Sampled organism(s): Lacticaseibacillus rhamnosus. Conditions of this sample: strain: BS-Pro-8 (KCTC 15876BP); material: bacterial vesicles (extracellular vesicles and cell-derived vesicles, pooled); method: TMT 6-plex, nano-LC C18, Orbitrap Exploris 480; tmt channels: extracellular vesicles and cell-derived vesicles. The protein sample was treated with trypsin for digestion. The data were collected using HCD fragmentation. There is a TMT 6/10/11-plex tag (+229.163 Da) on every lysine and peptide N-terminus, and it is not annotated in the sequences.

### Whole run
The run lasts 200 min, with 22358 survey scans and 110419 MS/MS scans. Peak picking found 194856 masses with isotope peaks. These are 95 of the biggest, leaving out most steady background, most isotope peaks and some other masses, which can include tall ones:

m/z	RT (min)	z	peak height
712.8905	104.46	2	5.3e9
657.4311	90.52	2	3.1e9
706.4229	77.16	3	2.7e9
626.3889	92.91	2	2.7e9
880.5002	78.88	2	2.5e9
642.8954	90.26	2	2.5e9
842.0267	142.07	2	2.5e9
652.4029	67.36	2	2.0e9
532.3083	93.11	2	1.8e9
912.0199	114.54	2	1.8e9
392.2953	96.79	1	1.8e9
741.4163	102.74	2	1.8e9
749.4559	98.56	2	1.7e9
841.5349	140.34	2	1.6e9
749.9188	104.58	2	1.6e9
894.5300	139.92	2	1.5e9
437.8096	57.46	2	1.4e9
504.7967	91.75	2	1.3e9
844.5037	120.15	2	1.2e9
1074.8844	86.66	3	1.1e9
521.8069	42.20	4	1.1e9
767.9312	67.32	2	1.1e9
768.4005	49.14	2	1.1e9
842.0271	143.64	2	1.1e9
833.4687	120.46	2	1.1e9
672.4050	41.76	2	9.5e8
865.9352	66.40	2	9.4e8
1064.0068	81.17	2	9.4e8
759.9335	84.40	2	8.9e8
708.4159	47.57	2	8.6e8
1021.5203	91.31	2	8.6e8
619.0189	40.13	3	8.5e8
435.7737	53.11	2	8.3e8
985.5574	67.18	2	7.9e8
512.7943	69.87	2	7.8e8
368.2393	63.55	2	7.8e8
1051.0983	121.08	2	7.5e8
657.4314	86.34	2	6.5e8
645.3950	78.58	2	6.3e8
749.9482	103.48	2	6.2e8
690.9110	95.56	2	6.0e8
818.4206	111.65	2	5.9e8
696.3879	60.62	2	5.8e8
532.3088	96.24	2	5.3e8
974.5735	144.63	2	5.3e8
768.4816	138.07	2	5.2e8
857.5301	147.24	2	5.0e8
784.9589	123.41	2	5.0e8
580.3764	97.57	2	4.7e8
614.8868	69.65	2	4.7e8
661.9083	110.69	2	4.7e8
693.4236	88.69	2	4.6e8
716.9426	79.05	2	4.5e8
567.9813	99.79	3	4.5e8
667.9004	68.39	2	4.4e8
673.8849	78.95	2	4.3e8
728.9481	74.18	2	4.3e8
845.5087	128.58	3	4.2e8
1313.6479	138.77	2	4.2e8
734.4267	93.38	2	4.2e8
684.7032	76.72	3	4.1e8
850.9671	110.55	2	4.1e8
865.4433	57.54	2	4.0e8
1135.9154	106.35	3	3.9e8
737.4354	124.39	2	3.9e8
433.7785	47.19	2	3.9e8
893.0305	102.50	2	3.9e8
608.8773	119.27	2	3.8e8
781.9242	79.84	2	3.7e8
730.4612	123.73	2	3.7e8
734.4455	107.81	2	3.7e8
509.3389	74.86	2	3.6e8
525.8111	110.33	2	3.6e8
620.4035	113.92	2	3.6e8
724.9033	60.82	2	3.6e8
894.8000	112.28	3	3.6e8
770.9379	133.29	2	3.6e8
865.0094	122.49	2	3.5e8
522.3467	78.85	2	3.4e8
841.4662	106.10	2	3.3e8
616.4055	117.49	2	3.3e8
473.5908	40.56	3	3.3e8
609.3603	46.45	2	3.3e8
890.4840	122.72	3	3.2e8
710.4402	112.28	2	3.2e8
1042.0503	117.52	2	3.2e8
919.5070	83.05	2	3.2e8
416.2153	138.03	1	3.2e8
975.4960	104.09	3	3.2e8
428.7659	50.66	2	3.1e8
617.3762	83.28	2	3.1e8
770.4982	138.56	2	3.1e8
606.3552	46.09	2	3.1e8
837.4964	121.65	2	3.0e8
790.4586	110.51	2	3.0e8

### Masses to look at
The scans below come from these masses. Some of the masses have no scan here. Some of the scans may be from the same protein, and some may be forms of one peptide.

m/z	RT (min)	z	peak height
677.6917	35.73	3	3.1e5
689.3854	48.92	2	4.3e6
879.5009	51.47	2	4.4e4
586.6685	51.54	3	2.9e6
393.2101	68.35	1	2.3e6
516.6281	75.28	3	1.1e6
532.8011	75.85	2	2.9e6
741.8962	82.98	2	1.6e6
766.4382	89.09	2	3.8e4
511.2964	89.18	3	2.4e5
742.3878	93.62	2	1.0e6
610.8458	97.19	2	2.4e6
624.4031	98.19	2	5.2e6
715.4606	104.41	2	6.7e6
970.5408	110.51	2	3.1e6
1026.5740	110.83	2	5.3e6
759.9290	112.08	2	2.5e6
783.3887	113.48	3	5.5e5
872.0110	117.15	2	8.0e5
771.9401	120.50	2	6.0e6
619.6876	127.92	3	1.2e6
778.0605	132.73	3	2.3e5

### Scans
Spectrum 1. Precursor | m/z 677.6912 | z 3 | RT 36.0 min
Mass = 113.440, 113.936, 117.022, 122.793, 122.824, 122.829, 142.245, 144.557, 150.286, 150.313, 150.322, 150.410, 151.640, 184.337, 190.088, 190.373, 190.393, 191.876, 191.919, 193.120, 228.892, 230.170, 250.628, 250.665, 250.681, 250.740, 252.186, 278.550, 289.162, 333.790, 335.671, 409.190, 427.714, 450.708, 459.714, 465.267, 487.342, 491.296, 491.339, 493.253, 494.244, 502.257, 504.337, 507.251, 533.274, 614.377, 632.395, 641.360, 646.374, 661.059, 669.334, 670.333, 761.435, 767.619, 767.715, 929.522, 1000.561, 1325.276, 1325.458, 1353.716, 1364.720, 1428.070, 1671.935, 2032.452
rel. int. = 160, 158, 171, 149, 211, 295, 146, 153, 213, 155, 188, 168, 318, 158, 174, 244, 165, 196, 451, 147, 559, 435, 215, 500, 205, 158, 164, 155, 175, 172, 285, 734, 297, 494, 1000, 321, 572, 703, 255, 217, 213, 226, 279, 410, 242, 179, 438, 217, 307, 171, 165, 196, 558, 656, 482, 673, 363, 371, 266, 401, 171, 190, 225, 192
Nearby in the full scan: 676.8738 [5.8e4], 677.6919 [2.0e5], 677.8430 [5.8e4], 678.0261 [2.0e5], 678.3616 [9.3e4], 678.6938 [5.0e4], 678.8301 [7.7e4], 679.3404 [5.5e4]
Top candidate: TSDHM[Oxidation]TIAPAEQQK
Est. probability: 99%
Matched peaks: b6^2 (459.714) | b5^2 (409.190) | y6 (929.522) | y4 (761.435) | b6-18^2 (450.708) | y3 (632.395) | whole tag (230.170) | b7-18^2 (507.251) | y7 (1000.561) | y6^2 (465.267) | b4^2 (335.671) | y2 (504.337) | b3 (533.274) | b4 (670.333)

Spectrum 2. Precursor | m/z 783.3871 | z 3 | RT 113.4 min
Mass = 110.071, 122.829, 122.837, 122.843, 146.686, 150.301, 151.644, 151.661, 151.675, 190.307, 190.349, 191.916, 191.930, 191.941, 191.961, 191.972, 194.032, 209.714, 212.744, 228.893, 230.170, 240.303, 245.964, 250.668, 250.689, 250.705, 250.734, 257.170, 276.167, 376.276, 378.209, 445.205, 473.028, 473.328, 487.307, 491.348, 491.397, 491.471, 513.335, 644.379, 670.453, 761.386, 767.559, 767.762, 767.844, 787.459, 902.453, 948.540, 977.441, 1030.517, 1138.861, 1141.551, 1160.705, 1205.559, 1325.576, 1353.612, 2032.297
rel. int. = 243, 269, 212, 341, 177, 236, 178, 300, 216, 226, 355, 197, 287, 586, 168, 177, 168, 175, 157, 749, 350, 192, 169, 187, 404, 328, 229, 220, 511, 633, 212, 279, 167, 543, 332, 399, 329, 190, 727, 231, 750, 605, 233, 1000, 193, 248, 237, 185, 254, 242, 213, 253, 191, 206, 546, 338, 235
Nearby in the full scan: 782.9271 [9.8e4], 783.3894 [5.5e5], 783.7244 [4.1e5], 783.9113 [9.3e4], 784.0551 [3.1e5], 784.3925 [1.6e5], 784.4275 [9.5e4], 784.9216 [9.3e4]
Top candidate: DM[Oxidation]QDELLDLQEEMHK
Est. probability: 99%
Matched peaks: y2 (513.335) | y1 (376.276) | whole tag (230.170) | b6 (977.441) | b8-64 (1141.551) | immonium H (110.071) | y6 (1030.517) | y5 (902.453) | y3 (644.379) | y2^2 (257.170) | y4-18^2 (378.209) | b8 (1205.559)

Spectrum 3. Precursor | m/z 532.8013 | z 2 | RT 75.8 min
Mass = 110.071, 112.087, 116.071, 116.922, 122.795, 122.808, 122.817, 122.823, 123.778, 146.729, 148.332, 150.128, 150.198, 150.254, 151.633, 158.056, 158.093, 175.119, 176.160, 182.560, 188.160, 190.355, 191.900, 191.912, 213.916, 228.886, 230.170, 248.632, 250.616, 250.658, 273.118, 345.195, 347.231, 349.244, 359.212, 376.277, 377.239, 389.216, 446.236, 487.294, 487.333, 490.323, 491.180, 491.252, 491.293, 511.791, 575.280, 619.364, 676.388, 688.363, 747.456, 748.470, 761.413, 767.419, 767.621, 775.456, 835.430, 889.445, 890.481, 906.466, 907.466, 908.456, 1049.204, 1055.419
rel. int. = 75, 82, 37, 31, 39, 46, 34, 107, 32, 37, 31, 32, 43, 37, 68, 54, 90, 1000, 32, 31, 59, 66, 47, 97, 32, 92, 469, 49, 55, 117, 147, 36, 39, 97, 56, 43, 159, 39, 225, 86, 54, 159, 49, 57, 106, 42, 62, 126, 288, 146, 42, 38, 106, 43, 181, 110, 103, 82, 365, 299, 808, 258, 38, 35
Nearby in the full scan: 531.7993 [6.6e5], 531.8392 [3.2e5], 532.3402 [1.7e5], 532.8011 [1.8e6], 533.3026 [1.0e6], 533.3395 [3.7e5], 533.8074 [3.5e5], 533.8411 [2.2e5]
Top candidate: FIEGVDR
Est. probability: 99%
Matched peaks: y1 (175.119) | whole tag (230.170) | b6 (890.481) | b4 (676.388) | y4 (446.236) | b1 (377.239) | b2 (490.323) | y2-17 (273.118) | y6 (688.363) | b3 (619.364) | b5 (775.456) | a1 (349.244) | y1-17 (158.093) | immonium R-17 (112.087) | y5 (575.280) | a5 (747.456) | y3 (389.216)

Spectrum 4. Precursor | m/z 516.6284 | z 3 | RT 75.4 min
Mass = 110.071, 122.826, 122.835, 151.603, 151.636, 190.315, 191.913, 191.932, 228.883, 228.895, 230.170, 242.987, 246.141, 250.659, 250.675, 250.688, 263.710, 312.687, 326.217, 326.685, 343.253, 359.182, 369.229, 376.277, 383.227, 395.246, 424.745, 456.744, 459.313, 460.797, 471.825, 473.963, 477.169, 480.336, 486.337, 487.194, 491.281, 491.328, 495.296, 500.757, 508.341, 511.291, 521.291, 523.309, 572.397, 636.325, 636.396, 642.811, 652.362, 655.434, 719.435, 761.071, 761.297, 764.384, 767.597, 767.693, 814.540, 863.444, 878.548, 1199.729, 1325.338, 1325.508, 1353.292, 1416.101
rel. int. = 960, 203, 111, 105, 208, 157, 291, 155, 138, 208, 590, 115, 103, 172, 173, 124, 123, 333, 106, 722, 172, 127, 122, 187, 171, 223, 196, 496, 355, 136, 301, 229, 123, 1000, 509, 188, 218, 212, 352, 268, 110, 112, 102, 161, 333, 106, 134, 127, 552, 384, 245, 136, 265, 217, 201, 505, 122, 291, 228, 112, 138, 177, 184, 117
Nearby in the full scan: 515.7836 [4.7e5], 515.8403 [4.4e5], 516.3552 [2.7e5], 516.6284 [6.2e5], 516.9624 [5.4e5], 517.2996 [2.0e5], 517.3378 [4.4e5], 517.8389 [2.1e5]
Top candidate: IGDHIM[Oxidation]IM[Oxidation]K
Est. probability: 99%
Matched peaks: immonium H (110.071) | b4^2 (326.685) | whole tag (230.170) | b4 (652.362) | b6^2 (456.744) | y2-64 (459.313) | precursor-64^3 (495.296) | y3-64 (572.397) | y4-64 (719.435) | y1 (376.277) | b1 (343.253) | b5^2 (383.227) | y2 (523.309) | y3 (636.396)

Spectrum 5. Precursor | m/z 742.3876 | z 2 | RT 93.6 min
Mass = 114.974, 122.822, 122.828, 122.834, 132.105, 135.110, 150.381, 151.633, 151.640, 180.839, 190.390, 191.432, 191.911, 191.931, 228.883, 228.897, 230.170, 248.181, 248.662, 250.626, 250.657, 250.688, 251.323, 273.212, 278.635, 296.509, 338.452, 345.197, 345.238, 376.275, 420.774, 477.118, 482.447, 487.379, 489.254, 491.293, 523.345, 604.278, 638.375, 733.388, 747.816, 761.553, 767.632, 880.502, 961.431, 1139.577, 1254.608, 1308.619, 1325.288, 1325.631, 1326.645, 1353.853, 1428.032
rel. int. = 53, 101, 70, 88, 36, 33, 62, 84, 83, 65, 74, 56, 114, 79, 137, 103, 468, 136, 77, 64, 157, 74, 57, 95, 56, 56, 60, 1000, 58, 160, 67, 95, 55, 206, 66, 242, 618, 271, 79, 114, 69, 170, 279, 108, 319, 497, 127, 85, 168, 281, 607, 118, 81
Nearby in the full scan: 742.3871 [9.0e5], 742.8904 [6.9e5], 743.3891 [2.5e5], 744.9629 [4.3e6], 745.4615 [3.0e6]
Top candidate: N[Deamidated]GSDELDFK
Est. probability: 99%
Matched peaks: b1 (345.197) | y2 (523.345) | y8 (1139.577) | whole tag (230.170) | b7 (961.431) | b4 (604.278) | y1 (376.275) | precursor-18^2 (733.388) | y5 (880.502) | y3 (638.375) | b3 (489.254)

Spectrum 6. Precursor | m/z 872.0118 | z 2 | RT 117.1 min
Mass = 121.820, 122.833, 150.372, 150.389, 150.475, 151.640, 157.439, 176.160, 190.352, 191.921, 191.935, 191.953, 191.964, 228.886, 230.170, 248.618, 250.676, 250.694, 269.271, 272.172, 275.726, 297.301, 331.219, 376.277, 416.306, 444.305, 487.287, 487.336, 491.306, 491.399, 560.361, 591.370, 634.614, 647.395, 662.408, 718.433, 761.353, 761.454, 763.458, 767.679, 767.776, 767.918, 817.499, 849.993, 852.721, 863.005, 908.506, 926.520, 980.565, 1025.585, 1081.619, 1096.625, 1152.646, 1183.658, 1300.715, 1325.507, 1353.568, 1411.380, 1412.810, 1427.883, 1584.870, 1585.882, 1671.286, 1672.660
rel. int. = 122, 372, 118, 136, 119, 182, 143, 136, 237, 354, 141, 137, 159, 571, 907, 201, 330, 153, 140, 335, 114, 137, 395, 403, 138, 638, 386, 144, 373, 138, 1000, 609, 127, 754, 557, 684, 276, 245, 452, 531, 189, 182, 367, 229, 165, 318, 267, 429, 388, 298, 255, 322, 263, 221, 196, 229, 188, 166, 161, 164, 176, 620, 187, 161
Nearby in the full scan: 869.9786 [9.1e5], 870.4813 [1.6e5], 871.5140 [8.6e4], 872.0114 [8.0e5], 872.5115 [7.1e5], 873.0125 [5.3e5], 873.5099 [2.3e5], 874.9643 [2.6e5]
Top candidate: TLFATYVASPSK
Est. probability: 99%
Matched peaks: y3 (560.361) | whole tag (230.170) | y4 (647.395) | y5 (718.433) | b2 (444.305) | b3 (591.370) | b4 (662.408) | b5 (763.458) | b6 (926.520) | y1 (376.277) | b1 (331.219) | y7 (980.565) | y6 (817.499) | b8 (1096.625) | precursor-18^2 (863.005) | b7 (1025.585) | b6-18 (908.506) | y9 (1152.646) | y8 (1081.619) | b9 (1183.658) | y11 (1412.810) | a2 (416.306)

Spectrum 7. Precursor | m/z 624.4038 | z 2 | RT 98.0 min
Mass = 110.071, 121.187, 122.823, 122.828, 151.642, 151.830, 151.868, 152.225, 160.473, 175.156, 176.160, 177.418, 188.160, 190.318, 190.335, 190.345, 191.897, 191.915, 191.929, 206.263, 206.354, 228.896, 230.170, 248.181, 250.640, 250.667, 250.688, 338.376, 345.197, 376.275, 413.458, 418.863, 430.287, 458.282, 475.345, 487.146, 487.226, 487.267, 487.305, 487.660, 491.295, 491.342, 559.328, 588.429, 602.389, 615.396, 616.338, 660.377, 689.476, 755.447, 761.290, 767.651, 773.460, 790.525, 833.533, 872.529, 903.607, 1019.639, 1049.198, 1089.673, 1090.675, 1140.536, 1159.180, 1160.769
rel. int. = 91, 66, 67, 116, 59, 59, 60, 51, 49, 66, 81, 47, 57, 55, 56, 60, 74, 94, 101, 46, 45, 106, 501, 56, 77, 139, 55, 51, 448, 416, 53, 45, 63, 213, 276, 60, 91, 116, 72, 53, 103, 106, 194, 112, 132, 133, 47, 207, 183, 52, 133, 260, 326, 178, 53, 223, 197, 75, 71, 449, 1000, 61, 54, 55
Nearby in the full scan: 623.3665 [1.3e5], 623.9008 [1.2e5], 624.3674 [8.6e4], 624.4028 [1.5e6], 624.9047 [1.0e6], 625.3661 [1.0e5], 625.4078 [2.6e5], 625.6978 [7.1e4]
Top candidate: DLTTIVK
Est. probability: 99%
Matched peaks: whole tag (230.170) | b1 (345.197) | y1 (376.275) | b5 (773.460) | y2 (475.345) | b6 (872.529) | b2 (458.282) | b4 (660.377) | y6 (903.607) | b3 (559.328) | y4 (689.476) | y5 (790.525) | precursor-18^2 (615.396) | y3 (588.429) | a2 (430.287) | b5-18 (755.447)

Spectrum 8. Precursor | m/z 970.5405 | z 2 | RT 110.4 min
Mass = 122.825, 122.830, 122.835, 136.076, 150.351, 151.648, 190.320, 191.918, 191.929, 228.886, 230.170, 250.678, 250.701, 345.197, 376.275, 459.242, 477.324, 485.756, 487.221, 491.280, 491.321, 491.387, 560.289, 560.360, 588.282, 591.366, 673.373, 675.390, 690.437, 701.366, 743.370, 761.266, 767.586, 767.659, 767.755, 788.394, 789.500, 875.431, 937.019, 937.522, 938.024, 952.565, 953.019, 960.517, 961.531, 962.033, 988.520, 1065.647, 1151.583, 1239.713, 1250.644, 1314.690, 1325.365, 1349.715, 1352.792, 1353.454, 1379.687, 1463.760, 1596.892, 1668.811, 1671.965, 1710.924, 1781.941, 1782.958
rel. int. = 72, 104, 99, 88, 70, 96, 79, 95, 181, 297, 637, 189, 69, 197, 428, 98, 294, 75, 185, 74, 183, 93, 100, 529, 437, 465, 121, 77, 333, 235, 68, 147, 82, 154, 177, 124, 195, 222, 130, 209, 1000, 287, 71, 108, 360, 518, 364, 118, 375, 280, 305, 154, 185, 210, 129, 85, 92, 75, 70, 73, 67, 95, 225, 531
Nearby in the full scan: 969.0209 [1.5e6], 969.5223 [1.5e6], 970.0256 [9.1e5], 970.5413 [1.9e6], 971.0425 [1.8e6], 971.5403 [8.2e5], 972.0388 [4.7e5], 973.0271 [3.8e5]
Top candidate: DNEISSLYVVNTK
Est. probability: 99%
Matched peaks: whole tag (230.170) | precursor-17^2 (962.033) | y3 (591.366) | b3 (588.282) | y1 (376.275) | b8 (1151.583) | b7 (988.520) | precursor-18^2 (961.531) | y4 (690.437) | b9 (1250.644) | y2 (477.324) | y6 (952.565) | y9 (1239.713) | b4 (701.366) | b6 (875.431) | b10 (1349.715) | b1 (345.197) | y5 (789.500) | y10 (1352.792) | b5 (788.394) | a4 (673.373) | y7 (1065.647) | a7 (960.517) | a3 (560.289) | b2 (459.242) | immonium Y (136.076) | b11 (1463.760)

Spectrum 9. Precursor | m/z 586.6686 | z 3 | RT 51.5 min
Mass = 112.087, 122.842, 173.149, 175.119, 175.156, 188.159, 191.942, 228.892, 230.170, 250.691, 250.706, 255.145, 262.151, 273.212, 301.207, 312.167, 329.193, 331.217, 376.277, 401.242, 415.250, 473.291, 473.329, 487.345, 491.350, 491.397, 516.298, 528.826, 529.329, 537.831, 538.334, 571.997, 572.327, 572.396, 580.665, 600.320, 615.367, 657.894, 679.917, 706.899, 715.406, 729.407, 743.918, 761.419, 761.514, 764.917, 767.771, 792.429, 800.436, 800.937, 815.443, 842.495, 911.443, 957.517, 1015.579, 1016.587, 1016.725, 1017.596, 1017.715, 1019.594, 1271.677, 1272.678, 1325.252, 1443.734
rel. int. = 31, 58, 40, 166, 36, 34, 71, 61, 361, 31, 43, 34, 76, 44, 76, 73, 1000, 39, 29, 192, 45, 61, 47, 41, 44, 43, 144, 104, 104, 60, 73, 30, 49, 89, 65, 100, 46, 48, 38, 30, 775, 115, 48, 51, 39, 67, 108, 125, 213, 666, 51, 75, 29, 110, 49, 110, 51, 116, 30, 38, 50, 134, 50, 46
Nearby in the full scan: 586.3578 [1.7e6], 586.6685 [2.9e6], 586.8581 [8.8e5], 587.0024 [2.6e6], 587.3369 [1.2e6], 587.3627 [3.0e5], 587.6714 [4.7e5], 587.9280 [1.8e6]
Top candidate: ANTVNIDKDGPR
Est. probability: 99%
Matched peaks: y3 (329.193) | b9^2 (715.406) | whole tag (230.170) | y5^2 (401.242) | y1 (175.119) | b3 (516.298) | b5 (729.407) | b7 (957.517) | b1 (301.207) | b6 (842.495) | y3-17 (312.167) | precursor-18^3 (580.665) | int DK (473.291) | b10^2 (743.918) | b8^2 (657.894) | b4 (615.367) | b2 (415.250) | a1 (273.212) | y2-17 (255.145) | immonium R-17 (112.087) | b9-17^2 (706.899)

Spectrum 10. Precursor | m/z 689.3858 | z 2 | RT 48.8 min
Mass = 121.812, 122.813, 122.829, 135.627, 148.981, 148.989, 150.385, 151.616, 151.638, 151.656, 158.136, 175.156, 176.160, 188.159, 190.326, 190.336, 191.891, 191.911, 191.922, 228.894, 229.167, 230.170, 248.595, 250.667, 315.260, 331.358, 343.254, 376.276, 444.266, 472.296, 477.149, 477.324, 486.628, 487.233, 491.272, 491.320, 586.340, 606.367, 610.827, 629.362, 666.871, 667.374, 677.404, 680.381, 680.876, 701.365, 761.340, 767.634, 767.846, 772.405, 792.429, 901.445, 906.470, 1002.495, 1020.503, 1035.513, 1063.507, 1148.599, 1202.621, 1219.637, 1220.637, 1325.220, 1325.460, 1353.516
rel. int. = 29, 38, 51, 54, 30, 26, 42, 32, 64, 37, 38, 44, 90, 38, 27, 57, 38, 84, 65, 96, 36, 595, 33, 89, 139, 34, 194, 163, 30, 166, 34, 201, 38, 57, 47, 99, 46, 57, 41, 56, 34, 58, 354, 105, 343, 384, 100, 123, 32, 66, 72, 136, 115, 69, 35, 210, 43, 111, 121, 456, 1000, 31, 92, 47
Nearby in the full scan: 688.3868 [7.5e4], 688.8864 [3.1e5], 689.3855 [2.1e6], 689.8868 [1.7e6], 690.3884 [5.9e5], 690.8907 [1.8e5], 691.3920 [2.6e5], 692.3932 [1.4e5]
Top candidate: IENDAETK
Est. probability: 99%
Matched peaks: whole tag (230.170) | b4 (701.365) | y4 (677.404) | precursor-17^2 (680.876) | y7 (1035.513) | y2 (477.324) | b1 (343.254) | b2 (472.296) | y1 (376.276) | a1 (315.260) | b6 (901.445) | y6 (906.470) | precursor-18^2 (680.381) | y5 (792.429) | b7 (1002.495) | b5 (772.405) | y3 (606.367) | b3 (586.340)

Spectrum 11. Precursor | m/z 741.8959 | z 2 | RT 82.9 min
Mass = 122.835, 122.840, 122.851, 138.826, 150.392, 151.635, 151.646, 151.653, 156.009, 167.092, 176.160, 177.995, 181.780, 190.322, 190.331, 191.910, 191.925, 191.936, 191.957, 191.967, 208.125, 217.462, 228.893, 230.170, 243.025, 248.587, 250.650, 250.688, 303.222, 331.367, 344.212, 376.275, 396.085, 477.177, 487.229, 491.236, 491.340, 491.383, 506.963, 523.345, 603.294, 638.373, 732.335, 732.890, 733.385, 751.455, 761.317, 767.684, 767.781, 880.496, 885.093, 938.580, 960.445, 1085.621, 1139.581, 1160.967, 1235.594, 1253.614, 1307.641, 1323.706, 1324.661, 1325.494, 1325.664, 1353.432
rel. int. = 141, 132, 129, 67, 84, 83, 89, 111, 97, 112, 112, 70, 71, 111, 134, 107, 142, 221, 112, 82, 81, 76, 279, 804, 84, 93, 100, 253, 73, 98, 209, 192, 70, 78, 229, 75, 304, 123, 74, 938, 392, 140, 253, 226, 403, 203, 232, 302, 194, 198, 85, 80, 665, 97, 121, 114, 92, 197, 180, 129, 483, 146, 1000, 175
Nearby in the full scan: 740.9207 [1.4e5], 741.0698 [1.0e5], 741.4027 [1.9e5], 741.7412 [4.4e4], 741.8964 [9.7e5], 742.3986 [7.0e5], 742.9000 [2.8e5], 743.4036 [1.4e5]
Against scan 5, this peptide measures about 0.98 Da lighter. The peaks in common include scan 5's y1, y2, y3, y5 and y8. Shifted by that mass: scan 5's b1 to 344.212, b4 to 603.294, b7 to 960.445.
Top candidate: NGSDELDFK
Est. probability: 99%
Matched peaks: y2 (523.345) | whole tag (230.170) | b7 (960.445) | precursor-17^2 (733.385) | b4 (603.294) | b5 (732.335) | precursor-18^2 (732.890) | b1 (344.212) | y4 (751.455) | y5 (880.496) | y1 (376.275) | y3 (638.373) | y8 (1139.581)

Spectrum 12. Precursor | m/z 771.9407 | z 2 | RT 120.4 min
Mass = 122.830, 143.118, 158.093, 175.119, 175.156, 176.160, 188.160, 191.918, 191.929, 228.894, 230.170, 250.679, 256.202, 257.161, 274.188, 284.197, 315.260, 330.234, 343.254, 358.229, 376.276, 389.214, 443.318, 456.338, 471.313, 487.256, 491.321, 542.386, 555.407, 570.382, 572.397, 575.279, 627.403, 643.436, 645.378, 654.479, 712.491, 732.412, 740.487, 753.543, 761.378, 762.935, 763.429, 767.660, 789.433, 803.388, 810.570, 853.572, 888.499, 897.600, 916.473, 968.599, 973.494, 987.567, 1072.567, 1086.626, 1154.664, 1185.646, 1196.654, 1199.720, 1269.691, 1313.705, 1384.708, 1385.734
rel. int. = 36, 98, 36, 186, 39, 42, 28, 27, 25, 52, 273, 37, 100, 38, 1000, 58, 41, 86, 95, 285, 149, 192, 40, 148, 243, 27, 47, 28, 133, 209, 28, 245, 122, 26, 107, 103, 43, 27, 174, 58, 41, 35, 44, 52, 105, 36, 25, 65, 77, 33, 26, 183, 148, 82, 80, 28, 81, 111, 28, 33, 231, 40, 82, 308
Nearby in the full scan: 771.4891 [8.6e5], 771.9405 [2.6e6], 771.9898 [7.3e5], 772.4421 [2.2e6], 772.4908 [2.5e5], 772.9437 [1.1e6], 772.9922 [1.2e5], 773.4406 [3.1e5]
Top candidate: QLVGILDADDVR
Est. probability: 99%
Matched peaks: y2 (274.188) | b1 (358.229) | whole tag (230.170) | y5 (575.279) | b2 (471.313) | b10 (1269.691) | b3 (570.382) | y3 (389.214) | y1 (175.119) | b7 (968.599) | b5 (740.487) | y9 (973.494) | b4 (627.403) | y11 (1185.646) | a1 (330.234) | b9 (1154.664) | y10 (1072.567) | b6 (853.572) | int GIL (284.197) | precursor-17^2 (763.429) | a5 (712.491) | a2 (443.318) | y2-17 (257.161) | y7 (803.388) | y1-17 (158.093) | precursor-18^2 (762.935) | a3 (542.386) | y9^2 (487.256) | y8 (916.473)
Probably mixed in: LLVVVGSPGDK (2+, m/z 771.49): y1 (376.276) | b2 (456.338) | b3 (555.407) | y4 (645.378) | b4 (654.479) | y5 (732.412) | b5 (753.543) | y6 (789.433) | b6 (810.570) | y7 (888.499) | b7 (897.600) | y8 (987.567) | y10 (1199.720)

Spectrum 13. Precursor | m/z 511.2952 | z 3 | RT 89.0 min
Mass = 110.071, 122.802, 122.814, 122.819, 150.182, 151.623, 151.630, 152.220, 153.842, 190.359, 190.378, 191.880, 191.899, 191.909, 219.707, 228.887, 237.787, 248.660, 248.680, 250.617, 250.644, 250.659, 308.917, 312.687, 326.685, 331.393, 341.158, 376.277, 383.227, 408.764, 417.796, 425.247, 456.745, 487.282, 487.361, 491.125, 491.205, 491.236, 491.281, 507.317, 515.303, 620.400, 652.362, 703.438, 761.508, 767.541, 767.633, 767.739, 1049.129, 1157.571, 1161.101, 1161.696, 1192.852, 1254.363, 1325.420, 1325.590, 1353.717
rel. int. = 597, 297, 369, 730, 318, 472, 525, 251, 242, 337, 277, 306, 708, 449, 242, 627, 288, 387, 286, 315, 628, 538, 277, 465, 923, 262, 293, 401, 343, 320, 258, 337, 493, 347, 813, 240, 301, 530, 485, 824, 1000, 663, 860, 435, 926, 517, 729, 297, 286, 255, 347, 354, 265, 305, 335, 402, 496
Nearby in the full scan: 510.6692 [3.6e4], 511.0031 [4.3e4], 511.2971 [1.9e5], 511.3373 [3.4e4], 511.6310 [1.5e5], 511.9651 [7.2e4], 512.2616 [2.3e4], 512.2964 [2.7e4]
Relative to scan 4, this peptide measures about 16.00 Da lighter. The peaks in common include that scan's b4, b4^2, b5^2, b6^2 and y1. Moved by the same mass: scan 4's y2 to 507.317, y3 to 620.400.
Top candidate: IGDHIM[Oxidation]IMK
Est. probability: 99%
Matched peaks: b3 (515.303) | b4^2 (326.685) | b4 (652.362) | y2 (507.317) | y3 (620.400) | immonium H (110.071) | b6^2 (456.745) | y4-64 (703.438) | y1 (376.277) | b5^2 (383.227)

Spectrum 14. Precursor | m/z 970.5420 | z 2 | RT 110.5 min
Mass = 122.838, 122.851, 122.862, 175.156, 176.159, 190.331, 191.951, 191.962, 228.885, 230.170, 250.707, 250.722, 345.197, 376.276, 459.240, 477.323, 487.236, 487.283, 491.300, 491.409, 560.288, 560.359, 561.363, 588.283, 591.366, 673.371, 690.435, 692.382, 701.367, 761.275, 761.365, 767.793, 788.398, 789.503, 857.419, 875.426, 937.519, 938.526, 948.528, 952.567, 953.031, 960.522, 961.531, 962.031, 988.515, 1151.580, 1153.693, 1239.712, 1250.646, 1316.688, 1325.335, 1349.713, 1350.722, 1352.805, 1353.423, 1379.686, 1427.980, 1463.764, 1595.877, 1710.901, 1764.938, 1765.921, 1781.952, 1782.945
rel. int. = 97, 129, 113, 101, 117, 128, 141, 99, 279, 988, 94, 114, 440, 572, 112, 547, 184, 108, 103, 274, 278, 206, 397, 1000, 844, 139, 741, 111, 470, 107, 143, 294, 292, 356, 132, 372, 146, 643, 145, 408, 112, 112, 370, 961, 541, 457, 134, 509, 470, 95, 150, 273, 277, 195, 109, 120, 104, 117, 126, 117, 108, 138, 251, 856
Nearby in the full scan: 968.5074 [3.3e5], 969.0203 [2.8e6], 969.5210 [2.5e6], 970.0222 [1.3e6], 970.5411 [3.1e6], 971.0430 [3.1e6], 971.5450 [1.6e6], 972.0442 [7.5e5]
Same precursor as scan 8 and at about the same time. The peaks in common include that scan's y1, y2, y3, y4, y5, y6, y9 and y10.
Top candidate: DNEISSLYVVNTK
Est. probability: 99%
Matched peaks: b3 (588.283) | whole tag (230.170) | precursor-17^2 (962.031) | y3 (591.366) | y4 (690.435) | y1 (376.276) | y2 (477.323) | b7 (988.515) | y9 (1239.712) | b4 (701.367) | b9 (1250.646) | b8 (1151.580) | b1 (345.197) | y6 (952.567) | b6 (875.426) | precursor-18^2 (961.531) | y5 (789.503) | b5 (788.398) | a3 (560.288) | b10 M+1 (1350.722) | b10 (1349.713) | y10 (1352.805) | a4 (673.371) | b6-18 (857.419) | y12 (1595.877) | b11 (1463.764) | b2 (459.240) | a7 (960.522)

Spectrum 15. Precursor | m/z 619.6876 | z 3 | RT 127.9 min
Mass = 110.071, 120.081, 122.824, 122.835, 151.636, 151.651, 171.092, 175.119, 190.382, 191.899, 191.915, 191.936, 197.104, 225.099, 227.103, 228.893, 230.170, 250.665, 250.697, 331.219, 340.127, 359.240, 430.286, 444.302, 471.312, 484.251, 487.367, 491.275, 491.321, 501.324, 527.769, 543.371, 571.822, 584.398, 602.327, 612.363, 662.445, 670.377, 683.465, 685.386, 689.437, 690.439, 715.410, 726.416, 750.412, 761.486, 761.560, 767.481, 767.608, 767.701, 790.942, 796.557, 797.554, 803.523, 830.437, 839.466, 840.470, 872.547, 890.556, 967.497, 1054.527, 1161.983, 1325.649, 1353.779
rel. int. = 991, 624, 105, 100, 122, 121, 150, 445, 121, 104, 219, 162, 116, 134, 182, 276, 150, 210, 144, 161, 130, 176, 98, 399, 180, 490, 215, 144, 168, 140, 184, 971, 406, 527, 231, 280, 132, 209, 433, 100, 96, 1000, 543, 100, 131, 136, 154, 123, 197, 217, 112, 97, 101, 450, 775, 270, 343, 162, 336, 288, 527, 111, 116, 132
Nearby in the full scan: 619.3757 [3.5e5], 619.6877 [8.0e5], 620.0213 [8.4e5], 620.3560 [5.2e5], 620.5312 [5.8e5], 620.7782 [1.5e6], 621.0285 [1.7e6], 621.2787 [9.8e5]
Top candidate: TIVFISHDLNEALR
Est. probability: 99%
Matched peaks: b4 (690.439) | immonium H (110.071) | b3 (543.371) | y7 (830.437) | immonium F (120.081) | y6 (715.410) | y9 (1054.527) | y8^2 (484.251) | b5 (803.523) | y1 (175.119) | b8^2 (571.822) | b2 (444.302) | b6 (890.556) | y8 (967.497) | y5 (602.327) | y9^2 (527.769) | y3 (359.240) | b6-18 (872.547) | b1 (331.219) | whole tag (230.170) | int SH (225.099) | a4 (662.445) | int SHD (340.127) | int SH-28 (197.104) | b10^2 (685.386)

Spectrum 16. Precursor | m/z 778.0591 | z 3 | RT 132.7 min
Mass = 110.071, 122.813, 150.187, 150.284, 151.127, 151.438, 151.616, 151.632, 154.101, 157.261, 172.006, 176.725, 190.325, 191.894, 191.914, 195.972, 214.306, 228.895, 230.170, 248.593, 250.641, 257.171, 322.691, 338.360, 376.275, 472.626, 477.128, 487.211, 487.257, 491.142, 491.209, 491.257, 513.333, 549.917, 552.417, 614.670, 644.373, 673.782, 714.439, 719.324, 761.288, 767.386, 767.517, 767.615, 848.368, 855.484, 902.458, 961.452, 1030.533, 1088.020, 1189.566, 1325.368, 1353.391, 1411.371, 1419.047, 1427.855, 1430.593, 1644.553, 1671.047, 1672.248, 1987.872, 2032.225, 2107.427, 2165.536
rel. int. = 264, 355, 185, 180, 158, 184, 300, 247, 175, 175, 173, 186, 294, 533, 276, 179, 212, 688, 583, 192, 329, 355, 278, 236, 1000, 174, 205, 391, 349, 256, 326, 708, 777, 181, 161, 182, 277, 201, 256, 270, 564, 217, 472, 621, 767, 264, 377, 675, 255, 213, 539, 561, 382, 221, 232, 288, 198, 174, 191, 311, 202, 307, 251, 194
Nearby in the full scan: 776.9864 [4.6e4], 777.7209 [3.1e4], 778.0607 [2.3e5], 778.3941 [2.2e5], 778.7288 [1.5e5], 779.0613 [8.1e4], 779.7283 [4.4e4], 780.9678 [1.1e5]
Relative to scan 2, the neutral mass is about 15.98 Da lighter. The peaks in common include that scan's y1, y2, y2^2, y3, y5 and y6. Moved by the same mass: that scan's b6 to 961.452, b8 to 1189.566.
Top candidate: DMQDELLDLQEEMHK
Est. probability: 99%
Matched peaks: y1 (376.275) | y2 (513.333) | b5 (848.368) | b6 (961.452) | whole tag (230.170) | b8 (1189.566) | y5 (902.458) | y2^2 (257.171) | y3^2 (322.691) | y3 (644.373) | b4 (719.324) | immonium H (110.071) | y6 (1030.533)

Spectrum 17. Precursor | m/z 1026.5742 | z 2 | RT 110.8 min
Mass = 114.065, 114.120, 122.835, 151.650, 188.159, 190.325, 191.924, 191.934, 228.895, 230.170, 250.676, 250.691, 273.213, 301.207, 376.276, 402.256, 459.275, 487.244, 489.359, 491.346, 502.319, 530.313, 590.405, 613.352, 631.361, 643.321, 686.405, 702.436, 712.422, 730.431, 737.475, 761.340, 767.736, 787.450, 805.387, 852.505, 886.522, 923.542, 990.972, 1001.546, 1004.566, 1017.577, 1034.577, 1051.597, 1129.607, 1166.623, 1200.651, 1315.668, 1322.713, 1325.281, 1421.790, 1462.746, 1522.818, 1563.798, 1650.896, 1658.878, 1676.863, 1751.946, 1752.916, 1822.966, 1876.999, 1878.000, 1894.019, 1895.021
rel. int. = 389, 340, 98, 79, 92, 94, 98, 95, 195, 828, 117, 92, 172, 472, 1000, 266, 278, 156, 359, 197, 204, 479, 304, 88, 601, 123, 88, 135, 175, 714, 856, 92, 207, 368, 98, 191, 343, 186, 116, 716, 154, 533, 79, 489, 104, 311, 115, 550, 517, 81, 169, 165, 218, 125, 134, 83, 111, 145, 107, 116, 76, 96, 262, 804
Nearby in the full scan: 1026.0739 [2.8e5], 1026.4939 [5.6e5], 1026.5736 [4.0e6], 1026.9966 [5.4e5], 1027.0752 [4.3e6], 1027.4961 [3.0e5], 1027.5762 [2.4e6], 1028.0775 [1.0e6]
Top candidate: ATGATVGVDQADFTIK
Est. probability: 99%
Matched peaks: y1 (376.276) | y4 (737.475) | whole tag (230.170) | b9 (1001.546) | b6 (730.431) | b5 (631.361) | b12 (1315.668) | precursor-18^2 (1017.577) | y10 (1322.713) | y7 (1051.597) | b4 (530.313) | b1 (301.207) | b7 (787.450) | y2 (489.359) | b8 (886.522) | y8 (1166.623) | y3 (590.405) | b3 (459.275) | b2 (402.256) | y12 (1522.818) | a4 (502.319) | y5 (852.505) | y6 (923.542) | b6-18 (712.422) | a1 (273.213) | y11 (1421.790) | b13 (1462.746) | y15 (1751.946) | a6 (702.436) | y14 (1650.896) | b14 (1563.798) | b11 (1200.651) | b15 (1676.863) | b10 (1129.607) | b5-18 (613.352) | b15-18 (1658.878) | y7-17 (1034.577)

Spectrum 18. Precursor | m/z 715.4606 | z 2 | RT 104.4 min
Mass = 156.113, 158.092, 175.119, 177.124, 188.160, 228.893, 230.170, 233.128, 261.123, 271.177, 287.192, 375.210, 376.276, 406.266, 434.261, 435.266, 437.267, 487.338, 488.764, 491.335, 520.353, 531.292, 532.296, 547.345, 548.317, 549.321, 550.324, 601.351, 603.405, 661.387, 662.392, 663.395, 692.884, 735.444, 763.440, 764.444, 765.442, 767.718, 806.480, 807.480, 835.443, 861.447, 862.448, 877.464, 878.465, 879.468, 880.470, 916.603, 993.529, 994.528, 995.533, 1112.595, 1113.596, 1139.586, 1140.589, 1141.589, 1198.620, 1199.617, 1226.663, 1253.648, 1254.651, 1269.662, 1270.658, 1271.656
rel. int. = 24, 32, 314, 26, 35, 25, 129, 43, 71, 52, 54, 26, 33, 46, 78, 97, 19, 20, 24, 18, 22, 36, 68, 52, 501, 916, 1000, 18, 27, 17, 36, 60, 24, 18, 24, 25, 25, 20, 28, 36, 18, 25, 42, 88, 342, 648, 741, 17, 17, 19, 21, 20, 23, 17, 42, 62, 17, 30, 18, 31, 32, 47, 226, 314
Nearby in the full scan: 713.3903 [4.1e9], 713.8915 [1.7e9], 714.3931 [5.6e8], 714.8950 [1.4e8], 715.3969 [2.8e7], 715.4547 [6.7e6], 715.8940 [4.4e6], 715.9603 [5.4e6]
Top candidate: ANVSLIGAVK
Est. probability: 90%
Matched peaks: whole tag (230.170) | y1 (376.276) | y4 (603.405) | b4 (601.351) | y7 (916.603)

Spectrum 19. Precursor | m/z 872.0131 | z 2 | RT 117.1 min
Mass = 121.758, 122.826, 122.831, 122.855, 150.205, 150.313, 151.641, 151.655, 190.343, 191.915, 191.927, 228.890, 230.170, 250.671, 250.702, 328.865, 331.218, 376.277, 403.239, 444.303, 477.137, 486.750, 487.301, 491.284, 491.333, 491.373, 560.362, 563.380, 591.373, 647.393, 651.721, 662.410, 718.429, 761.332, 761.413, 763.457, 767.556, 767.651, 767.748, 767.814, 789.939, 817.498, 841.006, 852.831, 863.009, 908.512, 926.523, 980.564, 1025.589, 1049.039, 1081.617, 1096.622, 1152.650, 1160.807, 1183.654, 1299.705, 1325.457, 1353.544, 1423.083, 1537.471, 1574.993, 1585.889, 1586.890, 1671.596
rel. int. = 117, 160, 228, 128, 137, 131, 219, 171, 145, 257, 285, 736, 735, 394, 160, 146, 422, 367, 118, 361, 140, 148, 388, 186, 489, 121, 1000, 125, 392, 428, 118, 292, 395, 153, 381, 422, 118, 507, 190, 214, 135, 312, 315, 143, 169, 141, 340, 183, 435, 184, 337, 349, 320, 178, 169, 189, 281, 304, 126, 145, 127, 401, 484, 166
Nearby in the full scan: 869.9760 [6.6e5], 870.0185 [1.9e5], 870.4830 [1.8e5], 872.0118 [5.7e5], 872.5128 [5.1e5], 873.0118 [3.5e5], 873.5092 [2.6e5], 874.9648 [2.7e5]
Same precursor as scan 6 and at about the same time. Recurring here: that scan's y1, y3, y4, y5, y6, y7, y8 and y9.
Top candidate: TLFATYVASPSK
Est. probability: 99%
Matched peaks: y3 (560.362) | whole tag (230.170) | b7 (1025.589) | y4 (647.393) | b1 (331.218) | b5 (763.457) | y5 (718.429) | b3 (591.373) | y1 (376.277) | b2 (444.303) | b8 (1096.622) | b6 (926.523) | y8 (1081.617) | y9 (1152.650) | y6 (817.498) | b4 (662.410) | y10 (1299.705) | y7 (980.564) | precursor-18^2 (863.009) | b9 (1183.654) | b6-18 (908.512) | a3 (563.380)

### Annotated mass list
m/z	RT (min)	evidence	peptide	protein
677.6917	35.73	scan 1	TSDHM[Oxidation]TIAPAEQQK	ABC transporter permease (A0AAX0K355)
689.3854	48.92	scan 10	IENDAETK	Quaternary amine transport ATP-binding protein (A0AB74IB10)
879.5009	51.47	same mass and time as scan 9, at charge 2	ANTVNIDKDGPR	Quaternary amine transport ATP-binding protein (A0AB74IB10)
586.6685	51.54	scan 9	ANTVNIDKDGPR	Quaternary amine transport ATP-binding protein (A0AB74IB10)
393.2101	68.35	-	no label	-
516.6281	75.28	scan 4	IGDHIM[Oxidation]IM[Oxidation]K	Quaternary amine transport ATP-binding protein (A0AB74IB10)
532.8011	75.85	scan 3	FIEGVDR	Quaternary amine transport ATP-binding protein (A0AB74IB10)
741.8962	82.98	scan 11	NGSDELDFK	mprF
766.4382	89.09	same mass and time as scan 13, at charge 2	IGDHIM[Oxidation]IMK	Quaternary amine transport ATP-binding protein (A0AB74IB10)
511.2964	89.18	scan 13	IGDHIM[Oxidation]IMK	Quaternary amine transport ATP-binding protein (A0AB74IB10)
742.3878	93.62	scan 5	N[Deamidated]GSDELDFK	mprF
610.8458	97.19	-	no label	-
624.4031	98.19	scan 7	DLTTIVK	Quaternary amine transport ATP-binding protein (A0AB74IB10)
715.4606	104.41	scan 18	ANVSLIGAVK	ABC transporter permease (A0AAX0K355)
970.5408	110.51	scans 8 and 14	DNEISSLYVVNTK	Quaternary amine transport ATP-binding protein (A0AB74IB10)
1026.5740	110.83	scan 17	ATGATVGVDQADFTIK	Quaternary amine transport ATP-binding protein (A0AB74IB10)
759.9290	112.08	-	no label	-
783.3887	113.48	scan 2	DM[Oxidation]QDELLDLQEEMHK	Quaternary amine transport ATP-binding protein (A0AB74IB10)
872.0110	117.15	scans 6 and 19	TLFATYVASPSK	mprF
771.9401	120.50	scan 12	QLVGILDADDVR	Quaternary amine transport ATP-binding protein (A0AB74IB10)
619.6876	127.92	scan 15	TIVFISHDLNEALR	Quaternary amine transport ATP-binding protein (A0AB74IB10)
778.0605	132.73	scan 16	DMQDELLDLQEEMHK	Quaternary amine transport ATP-binding protein (A0AB74IB10)

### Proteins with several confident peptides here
- Scans 1 and 18: 2 peptides of ABC transporter permease (BWR10_03165, A0AAX0K355). These scans cover residues 107-116 and 307-320 of its 323 residues.
- Scans 2, 3, 4, 7, 8, 9, 10, 12, 13, 14, 15, 16 and 17: 10 peptides of Quaternary amine transport ATP-binding protein (E6L36_03995, A0AB74IB10). These scans cover residues 5-12, 45-60, 210-247, 272-278, 291-302, 310-322, 324-335 and 344-350 of its 407 residues.
- Scans 5, 6, 11 and 19: 2 peptides of Phosphatidylglycerol lysyltransferase (mprF, A0A5P5Z9T2). These scans cover residues 68-76 and 293-304 of its 336 residues.